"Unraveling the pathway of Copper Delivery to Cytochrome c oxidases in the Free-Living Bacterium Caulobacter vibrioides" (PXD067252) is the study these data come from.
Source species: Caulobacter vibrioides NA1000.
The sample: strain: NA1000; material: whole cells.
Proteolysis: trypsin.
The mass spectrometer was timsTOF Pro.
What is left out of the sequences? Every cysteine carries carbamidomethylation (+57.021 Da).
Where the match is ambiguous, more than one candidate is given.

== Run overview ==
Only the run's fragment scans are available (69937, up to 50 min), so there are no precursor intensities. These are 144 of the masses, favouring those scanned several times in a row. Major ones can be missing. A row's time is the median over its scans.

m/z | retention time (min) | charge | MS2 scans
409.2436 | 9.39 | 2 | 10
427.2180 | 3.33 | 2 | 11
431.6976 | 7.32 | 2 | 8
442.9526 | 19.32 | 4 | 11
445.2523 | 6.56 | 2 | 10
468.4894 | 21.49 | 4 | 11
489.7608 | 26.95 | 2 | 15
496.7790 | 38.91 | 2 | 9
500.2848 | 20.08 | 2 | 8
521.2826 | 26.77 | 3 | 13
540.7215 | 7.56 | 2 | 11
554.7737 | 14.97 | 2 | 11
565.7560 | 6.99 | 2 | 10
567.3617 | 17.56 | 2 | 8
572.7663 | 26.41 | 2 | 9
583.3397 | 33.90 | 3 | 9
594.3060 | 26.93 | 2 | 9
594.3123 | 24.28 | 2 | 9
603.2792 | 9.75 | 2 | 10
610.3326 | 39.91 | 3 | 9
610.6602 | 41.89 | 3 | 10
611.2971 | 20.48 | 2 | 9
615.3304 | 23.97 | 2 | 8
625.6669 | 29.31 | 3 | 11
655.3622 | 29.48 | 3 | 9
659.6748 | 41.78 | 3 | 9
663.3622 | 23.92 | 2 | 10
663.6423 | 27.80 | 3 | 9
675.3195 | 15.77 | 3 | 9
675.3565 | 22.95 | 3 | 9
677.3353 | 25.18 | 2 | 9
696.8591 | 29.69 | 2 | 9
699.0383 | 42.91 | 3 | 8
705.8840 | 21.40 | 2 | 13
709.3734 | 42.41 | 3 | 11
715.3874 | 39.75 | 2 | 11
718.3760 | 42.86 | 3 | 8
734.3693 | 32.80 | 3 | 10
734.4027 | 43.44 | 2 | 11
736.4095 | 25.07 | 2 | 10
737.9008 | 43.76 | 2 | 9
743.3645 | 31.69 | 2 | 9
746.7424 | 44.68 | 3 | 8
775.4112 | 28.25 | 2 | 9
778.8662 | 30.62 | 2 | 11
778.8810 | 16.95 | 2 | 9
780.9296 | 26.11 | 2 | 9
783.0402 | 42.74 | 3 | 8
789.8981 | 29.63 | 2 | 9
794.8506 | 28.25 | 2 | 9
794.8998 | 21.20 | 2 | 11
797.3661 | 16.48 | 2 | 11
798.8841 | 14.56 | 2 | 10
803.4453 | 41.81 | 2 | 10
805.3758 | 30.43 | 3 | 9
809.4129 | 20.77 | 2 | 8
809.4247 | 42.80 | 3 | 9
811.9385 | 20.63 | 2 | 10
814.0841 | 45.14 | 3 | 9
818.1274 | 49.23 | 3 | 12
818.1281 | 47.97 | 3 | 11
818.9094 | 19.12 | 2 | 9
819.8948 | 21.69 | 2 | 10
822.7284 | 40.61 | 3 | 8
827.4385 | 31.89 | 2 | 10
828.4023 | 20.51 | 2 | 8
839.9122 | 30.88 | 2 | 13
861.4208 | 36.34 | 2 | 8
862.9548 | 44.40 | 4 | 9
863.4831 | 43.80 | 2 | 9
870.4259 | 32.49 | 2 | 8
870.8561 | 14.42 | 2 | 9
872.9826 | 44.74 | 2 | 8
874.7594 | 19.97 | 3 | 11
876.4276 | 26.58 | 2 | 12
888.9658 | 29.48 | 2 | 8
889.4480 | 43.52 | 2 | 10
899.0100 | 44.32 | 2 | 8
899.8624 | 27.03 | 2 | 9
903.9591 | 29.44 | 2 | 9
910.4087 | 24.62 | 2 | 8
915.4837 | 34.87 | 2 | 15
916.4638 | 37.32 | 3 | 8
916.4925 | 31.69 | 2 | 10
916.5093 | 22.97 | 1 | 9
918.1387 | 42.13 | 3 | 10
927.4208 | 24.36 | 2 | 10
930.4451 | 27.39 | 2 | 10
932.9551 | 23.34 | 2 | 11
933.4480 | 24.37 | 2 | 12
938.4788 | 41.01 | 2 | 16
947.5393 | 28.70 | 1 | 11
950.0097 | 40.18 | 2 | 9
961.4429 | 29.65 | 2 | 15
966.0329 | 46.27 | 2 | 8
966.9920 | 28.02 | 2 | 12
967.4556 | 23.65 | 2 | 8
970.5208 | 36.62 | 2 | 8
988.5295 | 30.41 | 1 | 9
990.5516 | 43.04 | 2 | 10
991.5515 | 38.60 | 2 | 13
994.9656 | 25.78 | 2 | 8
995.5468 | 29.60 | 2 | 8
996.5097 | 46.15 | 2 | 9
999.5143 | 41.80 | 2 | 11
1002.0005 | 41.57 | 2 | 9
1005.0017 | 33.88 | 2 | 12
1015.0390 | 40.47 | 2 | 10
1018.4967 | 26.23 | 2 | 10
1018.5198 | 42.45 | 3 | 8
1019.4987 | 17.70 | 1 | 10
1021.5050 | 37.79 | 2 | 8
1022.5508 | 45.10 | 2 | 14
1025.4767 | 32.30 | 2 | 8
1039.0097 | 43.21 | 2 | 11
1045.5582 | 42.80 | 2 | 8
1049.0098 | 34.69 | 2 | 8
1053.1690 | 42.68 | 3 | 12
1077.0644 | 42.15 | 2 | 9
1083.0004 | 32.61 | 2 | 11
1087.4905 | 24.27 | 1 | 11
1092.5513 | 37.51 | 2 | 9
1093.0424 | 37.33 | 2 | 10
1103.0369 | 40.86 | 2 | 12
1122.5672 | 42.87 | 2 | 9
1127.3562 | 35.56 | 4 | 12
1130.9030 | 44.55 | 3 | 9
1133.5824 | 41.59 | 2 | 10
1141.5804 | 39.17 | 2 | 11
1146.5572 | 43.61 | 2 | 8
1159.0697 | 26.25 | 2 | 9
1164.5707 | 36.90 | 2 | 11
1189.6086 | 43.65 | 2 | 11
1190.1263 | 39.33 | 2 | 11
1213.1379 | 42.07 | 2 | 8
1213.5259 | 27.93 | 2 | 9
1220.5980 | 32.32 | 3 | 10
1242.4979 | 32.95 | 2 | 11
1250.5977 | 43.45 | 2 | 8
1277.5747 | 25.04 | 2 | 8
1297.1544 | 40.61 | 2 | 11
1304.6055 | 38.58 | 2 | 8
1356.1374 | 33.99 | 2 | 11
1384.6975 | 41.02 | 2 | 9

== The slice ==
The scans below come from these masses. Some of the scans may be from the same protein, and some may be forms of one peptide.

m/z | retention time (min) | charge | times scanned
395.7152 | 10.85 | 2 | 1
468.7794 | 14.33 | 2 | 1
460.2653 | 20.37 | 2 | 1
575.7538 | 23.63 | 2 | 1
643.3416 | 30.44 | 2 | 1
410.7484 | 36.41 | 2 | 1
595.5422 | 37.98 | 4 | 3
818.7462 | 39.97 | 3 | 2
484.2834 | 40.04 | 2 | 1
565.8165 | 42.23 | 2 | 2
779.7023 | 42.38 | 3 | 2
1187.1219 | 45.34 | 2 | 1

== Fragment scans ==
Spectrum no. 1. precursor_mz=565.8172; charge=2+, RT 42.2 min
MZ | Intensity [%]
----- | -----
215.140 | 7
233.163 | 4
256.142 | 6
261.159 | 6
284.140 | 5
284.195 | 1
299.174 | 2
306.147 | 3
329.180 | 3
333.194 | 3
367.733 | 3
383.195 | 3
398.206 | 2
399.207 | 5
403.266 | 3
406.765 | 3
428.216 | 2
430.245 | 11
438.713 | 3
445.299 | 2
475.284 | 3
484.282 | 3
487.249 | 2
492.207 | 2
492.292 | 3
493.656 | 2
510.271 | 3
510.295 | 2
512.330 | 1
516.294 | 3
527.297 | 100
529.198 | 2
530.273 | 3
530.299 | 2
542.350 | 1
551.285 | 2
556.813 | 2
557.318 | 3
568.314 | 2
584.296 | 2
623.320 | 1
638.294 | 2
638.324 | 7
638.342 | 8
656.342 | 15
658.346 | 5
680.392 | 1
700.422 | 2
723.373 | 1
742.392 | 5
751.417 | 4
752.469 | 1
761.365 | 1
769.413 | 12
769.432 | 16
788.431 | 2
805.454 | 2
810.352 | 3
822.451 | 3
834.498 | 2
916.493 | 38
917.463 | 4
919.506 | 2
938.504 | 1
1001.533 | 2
Marked peaks: b2 215.14, LF-CO internal 233.16, LF internal 261.16, PW internal 284.14, y2 333.19, y3 430.25, b4 475.28, y4-NH3 510.27, y4 527.30, p-H2O^2 556.81, p-H2O^2+i 557.32, y5-H2O 638.32, y5 656.34, y6-H2O 751.42, y6 769.43, y7 916.49
Best hit: TLFLEPPWK
Confidence in the match: 0.99
Protein: Glutathionylspermidine synthase family (CCNA_02446, A0A0H3CAN6)

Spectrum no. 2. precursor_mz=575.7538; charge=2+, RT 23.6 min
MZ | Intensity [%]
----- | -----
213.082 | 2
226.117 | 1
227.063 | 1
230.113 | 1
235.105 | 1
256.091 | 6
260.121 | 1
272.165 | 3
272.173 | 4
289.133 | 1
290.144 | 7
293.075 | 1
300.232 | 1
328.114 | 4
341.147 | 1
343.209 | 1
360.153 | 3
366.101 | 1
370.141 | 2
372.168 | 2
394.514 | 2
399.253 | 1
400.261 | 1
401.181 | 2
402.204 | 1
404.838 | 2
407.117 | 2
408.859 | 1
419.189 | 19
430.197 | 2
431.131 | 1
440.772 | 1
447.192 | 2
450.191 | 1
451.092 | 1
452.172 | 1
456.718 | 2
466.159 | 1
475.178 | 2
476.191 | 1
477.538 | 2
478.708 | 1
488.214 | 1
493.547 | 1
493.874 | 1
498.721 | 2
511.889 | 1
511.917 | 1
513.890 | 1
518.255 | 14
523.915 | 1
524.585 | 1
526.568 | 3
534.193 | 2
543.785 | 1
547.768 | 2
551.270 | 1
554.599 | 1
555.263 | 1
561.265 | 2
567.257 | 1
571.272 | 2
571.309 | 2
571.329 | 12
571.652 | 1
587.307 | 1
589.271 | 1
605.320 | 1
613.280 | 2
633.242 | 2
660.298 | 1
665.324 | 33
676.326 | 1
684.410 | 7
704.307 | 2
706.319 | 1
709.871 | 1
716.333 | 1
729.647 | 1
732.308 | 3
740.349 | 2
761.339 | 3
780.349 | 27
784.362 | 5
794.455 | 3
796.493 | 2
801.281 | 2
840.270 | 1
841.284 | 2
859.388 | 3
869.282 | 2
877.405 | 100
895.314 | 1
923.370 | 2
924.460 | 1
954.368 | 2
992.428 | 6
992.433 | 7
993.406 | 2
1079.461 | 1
Marked peaks: b3-H2O 256.09, y2 290.14, DPD internal 328.11, PDF internal 360.15, y3-H2O 401.18, y3 419.19, y7-H2O^2 430.20, DPDF internal 475.18, y8-NH3^2 488.21, y4 518.26, b6 633.24, y5 665.32, b7 732.31, y6 780.35, y7-H2O 859.39, y7 877.41, y8 992.43, y9 1079.46
Best hit: ASDPDFVEDR
Confidence in the match: 0.99
Protein: Glutathionylspermidine synthase family (CCNA_02446, A0A0H3CAN6)

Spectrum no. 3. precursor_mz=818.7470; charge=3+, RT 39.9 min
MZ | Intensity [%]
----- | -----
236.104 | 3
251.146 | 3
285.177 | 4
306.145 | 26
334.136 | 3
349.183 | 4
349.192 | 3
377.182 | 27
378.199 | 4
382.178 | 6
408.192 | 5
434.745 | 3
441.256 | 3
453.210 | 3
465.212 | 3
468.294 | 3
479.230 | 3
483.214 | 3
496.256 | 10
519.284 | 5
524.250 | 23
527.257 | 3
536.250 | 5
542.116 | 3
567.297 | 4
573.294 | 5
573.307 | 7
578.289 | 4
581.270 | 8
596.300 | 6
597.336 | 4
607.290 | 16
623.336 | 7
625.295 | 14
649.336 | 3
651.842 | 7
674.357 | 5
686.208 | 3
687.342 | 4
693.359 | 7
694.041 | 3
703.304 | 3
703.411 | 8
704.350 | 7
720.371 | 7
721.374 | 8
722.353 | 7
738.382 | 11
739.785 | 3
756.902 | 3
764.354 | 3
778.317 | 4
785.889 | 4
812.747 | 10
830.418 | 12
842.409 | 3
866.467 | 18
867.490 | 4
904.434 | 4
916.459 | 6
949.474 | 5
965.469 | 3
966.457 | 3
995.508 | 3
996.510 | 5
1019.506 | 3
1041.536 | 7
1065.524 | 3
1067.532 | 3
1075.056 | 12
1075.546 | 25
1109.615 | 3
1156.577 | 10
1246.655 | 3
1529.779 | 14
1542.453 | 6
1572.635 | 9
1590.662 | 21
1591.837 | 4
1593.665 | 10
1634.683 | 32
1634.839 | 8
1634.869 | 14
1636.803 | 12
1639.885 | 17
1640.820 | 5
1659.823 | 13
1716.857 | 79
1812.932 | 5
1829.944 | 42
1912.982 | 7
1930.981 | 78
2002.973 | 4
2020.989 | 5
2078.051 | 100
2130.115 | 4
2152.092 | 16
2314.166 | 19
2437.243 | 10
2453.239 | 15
Marked peaks: b3 306.15, b4 377.18, YAF internal 382.18, AYAF internal 453.21, y4 468.29, a5 496.26, b5 524.25, y5 597.34, b6-H2O 607.29, y11^2 623.34, b6 625.30, y12^2 651.84, b7-H2O 720.37, b7 738.38, y14-H2O^2 756.90, b15-H2O^2 785.89, p-H2O^3 812.75, y15^2 830.42, y8 866.47, y9 995.51, y20^2 1075.06, y21^2 1156.58, y15 1659.82, y16 1716.86, y17-NH3 1812.93, y17 1829.94, y18-H2O 1912.98, y18 1930.98, y19 2078.05
Best hit: AAYAFTLGEVEGHLEPATEALHK
Confidence in the match: 0.99
Protein: Glutathionylspermidine synthase family (CCNA_02446, A0A0H3CAN6)

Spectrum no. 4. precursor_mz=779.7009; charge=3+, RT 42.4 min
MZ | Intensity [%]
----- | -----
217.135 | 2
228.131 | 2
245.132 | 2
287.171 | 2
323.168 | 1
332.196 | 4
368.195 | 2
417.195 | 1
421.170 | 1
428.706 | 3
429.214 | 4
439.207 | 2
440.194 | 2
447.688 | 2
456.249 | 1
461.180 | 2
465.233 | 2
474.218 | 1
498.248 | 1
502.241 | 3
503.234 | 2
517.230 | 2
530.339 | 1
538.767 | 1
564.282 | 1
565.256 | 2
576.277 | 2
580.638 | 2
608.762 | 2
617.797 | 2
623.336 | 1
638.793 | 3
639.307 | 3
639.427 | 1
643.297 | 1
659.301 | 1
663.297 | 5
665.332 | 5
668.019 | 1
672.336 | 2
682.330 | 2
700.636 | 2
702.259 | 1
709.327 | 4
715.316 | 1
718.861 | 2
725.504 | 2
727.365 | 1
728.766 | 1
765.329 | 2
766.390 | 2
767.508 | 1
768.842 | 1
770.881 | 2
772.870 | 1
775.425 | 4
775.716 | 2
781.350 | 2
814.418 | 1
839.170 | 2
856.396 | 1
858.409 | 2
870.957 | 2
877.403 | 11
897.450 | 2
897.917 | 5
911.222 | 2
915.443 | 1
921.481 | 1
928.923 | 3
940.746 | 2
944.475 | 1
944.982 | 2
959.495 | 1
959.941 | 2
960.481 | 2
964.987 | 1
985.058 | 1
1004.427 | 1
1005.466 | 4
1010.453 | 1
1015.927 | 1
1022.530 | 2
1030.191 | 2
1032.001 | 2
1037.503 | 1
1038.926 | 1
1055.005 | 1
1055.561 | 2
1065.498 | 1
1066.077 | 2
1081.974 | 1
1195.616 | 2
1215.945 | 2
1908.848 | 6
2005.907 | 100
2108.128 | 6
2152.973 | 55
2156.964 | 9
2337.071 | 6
Marked peaks: b3 332.20, FASD internal 421.17, y7^2 439.21, y5 665.33, y7 877.40, y16^2 897.92, b18^2 959.94, b10-H2O 1022.53, y17 1908.85, y18 2005.91, y19 2152.97
Best hit: AIFPNGGFVHFASDPDFVEDR
Confidence in the match: 0.90
Protein: Glutathionylspermidine synthase family (CCNA_02446, A0A0H3CAN6)

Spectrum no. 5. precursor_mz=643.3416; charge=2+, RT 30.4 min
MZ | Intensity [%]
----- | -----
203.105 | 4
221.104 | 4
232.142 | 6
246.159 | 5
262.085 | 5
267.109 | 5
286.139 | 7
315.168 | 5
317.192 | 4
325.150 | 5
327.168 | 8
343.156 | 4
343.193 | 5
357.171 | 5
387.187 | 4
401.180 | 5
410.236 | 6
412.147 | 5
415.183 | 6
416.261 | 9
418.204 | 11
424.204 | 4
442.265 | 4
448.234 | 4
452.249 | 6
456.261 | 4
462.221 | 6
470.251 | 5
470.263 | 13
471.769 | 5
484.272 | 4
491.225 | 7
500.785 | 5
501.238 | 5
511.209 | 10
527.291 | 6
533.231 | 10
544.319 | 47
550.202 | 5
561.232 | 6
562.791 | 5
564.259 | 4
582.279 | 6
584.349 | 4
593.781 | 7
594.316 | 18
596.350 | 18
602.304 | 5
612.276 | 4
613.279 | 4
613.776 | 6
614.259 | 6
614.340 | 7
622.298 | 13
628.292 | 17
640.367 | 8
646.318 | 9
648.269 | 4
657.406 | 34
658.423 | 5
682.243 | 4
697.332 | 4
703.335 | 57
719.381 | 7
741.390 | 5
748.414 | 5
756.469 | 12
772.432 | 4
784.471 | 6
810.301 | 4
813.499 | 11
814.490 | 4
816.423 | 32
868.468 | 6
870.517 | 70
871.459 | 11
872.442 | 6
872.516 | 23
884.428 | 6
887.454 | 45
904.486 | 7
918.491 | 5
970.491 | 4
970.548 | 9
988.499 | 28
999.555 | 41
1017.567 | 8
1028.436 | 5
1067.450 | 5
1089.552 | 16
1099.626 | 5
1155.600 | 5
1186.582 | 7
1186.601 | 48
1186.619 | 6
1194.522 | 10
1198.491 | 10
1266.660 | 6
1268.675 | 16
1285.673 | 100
Marked peaks: y2 232.14, GLD internal 286.14, y4-NH3 401.18, LDAD internal 415.18, y4 418.20, a5 442.27, b5-H2O 452.25, b5 470.26, y5 533.23, b7 640.37, y6 646.32, y7 703.34, y8 816.42, b9 868.47, y9 887.45, y10-H2O 970.49, y10 988.50, y11 1089.55, y12 1186.60, p 1285.67
Best hit: VPTTAIGLDADGR
Confidence in the match: 0.99
Protein: Glutathionylspermidine synthase family (CCNA_02446, A0A0H3CAN6)

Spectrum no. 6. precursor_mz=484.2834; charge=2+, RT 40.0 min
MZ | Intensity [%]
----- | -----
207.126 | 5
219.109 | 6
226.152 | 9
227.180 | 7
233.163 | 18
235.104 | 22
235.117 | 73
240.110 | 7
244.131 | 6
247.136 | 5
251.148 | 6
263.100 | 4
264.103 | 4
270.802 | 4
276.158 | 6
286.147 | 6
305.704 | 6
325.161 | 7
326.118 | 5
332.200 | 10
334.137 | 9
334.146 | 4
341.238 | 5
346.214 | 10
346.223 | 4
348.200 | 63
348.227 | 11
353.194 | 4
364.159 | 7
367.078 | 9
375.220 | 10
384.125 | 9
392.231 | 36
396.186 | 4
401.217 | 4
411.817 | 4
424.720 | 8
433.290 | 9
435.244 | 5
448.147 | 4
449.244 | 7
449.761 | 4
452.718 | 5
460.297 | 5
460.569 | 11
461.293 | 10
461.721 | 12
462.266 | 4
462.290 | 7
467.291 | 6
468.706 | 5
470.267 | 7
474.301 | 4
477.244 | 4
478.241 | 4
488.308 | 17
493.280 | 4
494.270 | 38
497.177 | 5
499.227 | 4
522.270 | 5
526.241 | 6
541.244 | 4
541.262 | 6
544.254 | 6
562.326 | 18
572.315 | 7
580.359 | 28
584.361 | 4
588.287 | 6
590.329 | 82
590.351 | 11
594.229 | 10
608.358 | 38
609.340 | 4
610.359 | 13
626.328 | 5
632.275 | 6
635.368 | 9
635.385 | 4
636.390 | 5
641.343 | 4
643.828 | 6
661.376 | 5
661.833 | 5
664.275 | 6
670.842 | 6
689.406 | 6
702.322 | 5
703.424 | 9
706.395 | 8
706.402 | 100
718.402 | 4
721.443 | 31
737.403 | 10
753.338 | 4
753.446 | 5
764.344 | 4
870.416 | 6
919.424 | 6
Marked peaks: a2 233.16, a5 580.36, b5-H2O 590.35, b5 608.36, y5 610.36, y6-H2O 689.41, b6-H2O 703.42, b6 721.44
Best hit: FIPHIIEV
Confidence in the match: 0.90
Protein: Glutathionylspermidine synthase family (CCNA_02446, A0A0H3CAN6)

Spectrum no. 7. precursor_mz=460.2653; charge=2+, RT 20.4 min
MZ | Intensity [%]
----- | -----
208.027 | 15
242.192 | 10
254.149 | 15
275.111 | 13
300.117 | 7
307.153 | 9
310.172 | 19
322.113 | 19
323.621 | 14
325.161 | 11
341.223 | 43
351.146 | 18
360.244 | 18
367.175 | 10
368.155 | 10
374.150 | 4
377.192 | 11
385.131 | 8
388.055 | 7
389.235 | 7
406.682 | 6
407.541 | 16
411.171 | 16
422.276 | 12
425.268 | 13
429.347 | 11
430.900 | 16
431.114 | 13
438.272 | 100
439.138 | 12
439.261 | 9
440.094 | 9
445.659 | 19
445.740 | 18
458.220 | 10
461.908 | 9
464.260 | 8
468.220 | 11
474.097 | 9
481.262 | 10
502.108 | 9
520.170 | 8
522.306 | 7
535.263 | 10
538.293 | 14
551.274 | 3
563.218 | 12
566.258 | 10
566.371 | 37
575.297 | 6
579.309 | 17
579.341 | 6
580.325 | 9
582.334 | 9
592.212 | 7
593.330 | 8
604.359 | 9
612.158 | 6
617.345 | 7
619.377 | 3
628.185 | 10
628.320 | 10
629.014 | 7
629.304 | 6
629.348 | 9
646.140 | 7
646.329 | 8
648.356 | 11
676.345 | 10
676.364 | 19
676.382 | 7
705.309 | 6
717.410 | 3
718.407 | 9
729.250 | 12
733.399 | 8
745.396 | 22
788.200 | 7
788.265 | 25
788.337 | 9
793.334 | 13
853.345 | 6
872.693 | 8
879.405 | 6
Marked peaks: y3 341.22, y4 438.27, y5 566.37, b5 579.31, b6 676.36
Best hit: [Gln->pyro-Glu]-QELKPPPK
Confidence in the match: 0.90
Protein: Glutathionylspermidine synthase family (CCNA_02446, A0A0H3CAN6)

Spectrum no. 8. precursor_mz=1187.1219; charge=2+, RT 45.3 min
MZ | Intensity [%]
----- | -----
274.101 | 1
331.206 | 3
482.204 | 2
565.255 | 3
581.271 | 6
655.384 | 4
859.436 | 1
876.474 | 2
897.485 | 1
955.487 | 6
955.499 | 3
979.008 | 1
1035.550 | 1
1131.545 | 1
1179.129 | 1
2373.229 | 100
Marked peaks: y3 331.21, b5 581.27, y7 655.38, b8-NH3 859.44, b8 876.47, y10 955.50, y20^2 1035.55, p 2373.23
Best hit: FGVNYPVVGSWVIGDQPAGVGVR
Confidence in the match: 0.90
Protein: Glutathionylspermidine synthase family (CCNA_02446, A0A0H3CAN6)

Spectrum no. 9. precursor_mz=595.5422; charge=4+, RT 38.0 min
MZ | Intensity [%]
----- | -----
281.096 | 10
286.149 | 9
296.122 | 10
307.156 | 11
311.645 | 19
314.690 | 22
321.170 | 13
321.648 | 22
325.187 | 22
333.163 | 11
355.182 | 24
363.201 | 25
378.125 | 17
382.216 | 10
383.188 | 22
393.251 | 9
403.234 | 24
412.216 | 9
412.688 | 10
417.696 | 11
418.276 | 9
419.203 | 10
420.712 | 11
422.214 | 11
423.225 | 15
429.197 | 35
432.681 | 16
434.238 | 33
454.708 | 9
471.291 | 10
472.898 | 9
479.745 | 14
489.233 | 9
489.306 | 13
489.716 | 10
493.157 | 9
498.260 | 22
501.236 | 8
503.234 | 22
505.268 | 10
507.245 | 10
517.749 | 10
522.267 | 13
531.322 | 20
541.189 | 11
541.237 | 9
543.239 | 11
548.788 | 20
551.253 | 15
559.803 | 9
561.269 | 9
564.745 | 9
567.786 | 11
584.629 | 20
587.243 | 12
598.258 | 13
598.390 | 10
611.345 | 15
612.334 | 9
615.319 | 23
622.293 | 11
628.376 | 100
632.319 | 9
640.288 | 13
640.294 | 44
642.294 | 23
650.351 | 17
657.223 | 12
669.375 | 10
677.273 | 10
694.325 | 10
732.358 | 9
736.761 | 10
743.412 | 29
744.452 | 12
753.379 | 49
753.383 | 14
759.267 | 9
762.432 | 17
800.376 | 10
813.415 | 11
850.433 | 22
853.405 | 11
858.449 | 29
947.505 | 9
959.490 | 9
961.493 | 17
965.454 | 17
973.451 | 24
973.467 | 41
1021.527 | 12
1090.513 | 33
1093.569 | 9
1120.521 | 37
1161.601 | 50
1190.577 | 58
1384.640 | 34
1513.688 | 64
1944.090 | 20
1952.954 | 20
Marked peaks: y2-H2O 286.15, b6-H2O^2 311.65, y5^2 314.69, PNL internal 325.19, y6-H2O^2 363.20, y3 403.23, y7-H2O^2 420.71, b4 429.20, FDDD internal 493.16, b9^2 498.26, PGHPN internal 503.23, LETY internal 507.25, y4 531.32, YFDD internal 541.19, b10^2 548.79, y5-NH3 611.35, b6-H2O 622.29, y5 628.38, b6 640.29, y10^2 642.29, y6 743.41, b7 753.38, y8 973.45, y9 1120.52, y11 1384.64, y12 1513.69
Best hit: HPGHPNLLETYFDDDPKVER
Confidence in the match: 0.99
Protein: Glutathionylspermidine synthase family (CCNA_02446, A0A0H3CAN6)

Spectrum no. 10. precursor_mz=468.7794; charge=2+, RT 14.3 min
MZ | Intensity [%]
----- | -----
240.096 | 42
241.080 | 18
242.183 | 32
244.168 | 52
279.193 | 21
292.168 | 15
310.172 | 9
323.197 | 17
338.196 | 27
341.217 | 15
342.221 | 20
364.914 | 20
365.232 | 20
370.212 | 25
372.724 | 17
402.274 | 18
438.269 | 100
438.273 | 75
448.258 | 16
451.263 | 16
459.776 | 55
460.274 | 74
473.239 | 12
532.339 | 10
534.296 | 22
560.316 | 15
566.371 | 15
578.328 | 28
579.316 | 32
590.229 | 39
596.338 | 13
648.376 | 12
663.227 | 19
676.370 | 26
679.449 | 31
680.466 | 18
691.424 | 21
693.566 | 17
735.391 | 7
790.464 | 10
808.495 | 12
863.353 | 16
Relative to scan 7, this peptide measures about 17.03 Da heavier. Recurring here: that scan's y3, y4 and y5. Moved by the same mass: that scan's b5 to 596.34.
Marked peaks: b2-H2O 240.10, b2-NH3 241.08, y2 244.17, PPP internal 292.17, b6-H2O^2 338.20, y3 341.22, y4 438.27, p-H2O^2 459.78, p-NH3^2 460.27, y5 566.37, b5-H2O 578.33, b5-NH3 579.32, b5 596.34, b6-NH3 676.37, y6 679.45, y7 808.50
Best hit: QELKPPPK
Confidence in the match: 0.99
Protein: Glutathionylspermidine synthase family (CCNA_02446, A0A0H3CAN6)

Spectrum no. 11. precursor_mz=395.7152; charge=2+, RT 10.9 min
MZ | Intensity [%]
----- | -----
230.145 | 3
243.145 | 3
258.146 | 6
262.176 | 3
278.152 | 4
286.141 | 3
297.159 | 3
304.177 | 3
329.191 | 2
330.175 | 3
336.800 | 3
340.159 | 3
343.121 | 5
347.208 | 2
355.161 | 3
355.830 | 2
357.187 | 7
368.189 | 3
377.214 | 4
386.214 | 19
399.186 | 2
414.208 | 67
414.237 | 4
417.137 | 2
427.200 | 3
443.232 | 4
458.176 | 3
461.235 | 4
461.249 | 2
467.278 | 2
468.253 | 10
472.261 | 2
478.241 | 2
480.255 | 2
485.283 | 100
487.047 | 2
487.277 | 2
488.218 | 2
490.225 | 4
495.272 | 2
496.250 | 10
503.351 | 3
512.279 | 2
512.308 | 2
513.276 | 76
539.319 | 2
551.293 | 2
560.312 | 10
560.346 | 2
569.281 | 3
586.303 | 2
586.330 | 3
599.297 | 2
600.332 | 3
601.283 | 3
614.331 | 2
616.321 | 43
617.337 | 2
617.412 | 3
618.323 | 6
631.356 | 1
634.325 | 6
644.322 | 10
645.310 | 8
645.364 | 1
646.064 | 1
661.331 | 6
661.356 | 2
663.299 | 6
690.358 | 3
Marked peaks: y2 278.15, EGV internal 286.14, a3 329.19, b3-NH3 340.16, b3 357.19, a4 386.21, b4 414.21, a5 485.28, b5-NH3 496.25, b5 513.28, a6 616.32, y6 634.33, b6 644.32
Best hit: RAEGVMK
Confidence in the match: 0.80
Protein: Polyketide cyclase-dehydrase/lipid transport protein (CCNA_00493, A0A0H3C5J0), if the peptide is right

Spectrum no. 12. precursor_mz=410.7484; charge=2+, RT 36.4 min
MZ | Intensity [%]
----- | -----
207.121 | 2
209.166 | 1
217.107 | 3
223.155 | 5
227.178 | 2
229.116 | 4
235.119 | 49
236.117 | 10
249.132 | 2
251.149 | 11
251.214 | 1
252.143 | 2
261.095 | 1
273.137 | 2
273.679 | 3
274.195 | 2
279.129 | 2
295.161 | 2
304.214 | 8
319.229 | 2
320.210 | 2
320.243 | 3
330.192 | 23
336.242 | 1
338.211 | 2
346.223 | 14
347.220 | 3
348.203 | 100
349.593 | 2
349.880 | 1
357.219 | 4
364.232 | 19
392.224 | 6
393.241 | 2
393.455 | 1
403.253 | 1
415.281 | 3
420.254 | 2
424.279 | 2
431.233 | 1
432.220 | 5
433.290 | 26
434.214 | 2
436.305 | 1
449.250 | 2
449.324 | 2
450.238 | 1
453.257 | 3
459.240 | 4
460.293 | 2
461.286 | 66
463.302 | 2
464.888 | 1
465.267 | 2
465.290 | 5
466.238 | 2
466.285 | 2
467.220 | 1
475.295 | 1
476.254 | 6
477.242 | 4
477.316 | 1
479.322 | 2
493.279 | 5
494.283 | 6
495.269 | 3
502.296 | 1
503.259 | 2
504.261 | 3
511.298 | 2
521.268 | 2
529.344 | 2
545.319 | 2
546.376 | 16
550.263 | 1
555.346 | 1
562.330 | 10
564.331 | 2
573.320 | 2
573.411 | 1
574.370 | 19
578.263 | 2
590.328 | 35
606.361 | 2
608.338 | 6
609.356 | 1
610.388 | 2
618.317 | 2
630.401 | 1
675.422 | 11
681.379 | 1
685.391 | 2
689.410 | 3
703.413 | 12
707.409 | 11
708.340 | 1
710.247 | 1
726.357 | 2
Marked peaks: y2-H2O 229.12, a3 320.21, b3-H2O 330.19, b3 348.20, HII internal 364.23, a4 433.29, b4 461.29, HIIE internal 493.28, a5 546.38, b5 574.37, PHIIE internal 590.33, a6 675.42, b6 703.41, y6 707.41
Best hit: IPHIIEV
Confidence in the match: 0.95
Protein: Glutathionylspermidine synthase family (CCNA_02446, A0A0H3CAN6)

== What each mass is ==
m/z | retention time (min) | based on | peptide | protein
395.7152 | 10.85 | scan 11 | RAEGVMK (uncertain) | Polyketide cyclase-dehydrase/lipid transport protein (A0A0H3C5J0), if the peptide is right
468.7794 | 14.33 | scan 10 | QELKPPPK | Glutathionylspermidine synthase family (A0A0H3CAN6)
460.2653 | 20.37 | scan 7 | [Gln->pyro-Glu]-QELKPPPK | Glutathionylspermidine synthase family (A0A0H3CAN6)
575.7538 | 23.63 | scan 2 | ASDPDFVEDR | Glutathionylspermidine synthase family (A0A0H3CAN6)
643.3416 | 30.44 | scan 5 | VPTTAIGLDADGR | Glutathionylspermidine synthase family (A0A0H3CAN6)
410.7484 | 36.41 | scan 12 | IPHIIEV | Glutathionylspermidine synthase family (A0A0H3CAN6)
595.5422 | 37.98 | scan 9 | HPGHPNLLETYFDDDPKVER | Glutathionylspermidine synthase family (A0A0H3CAN6)
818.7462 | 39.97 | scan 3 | AAYAFTLGEVEGHLEPATEALHK | Glutathionylspermidine synthase family (A0A0H3CAN6)
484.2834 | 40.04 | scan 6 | FIPHIIEV | Glutathionylspermidine synthase family (A0A0H3CAN6)
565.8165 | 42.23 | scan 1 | TLFLEPPWK | Glutathionylspermidine synthase family (A0A0H3CAN6)
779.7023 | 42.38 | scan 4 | AIFPNGGFVHFASDPDFVEDR | Glutathionylspermidine synthase family (A0A0H3CAN6)
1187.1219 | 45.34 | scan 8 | FGVNYPVVGSWVIGDQPAGVGVR | Glutathionylspermidine synthase family (A0A0H3CAN6)

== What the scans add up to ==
- Scans 1, 2, 3, 4, 5, 6, 7, 8, 9, 10 and 12: 10 peptides of Glutathionylspermidine synthase family (CCNA_02446, A0A0H3CAN6). These scans cover residues 36-58, 165-185, 205-217, 252-260, 276-295, 337-367 and 380-387 of its 387 residues.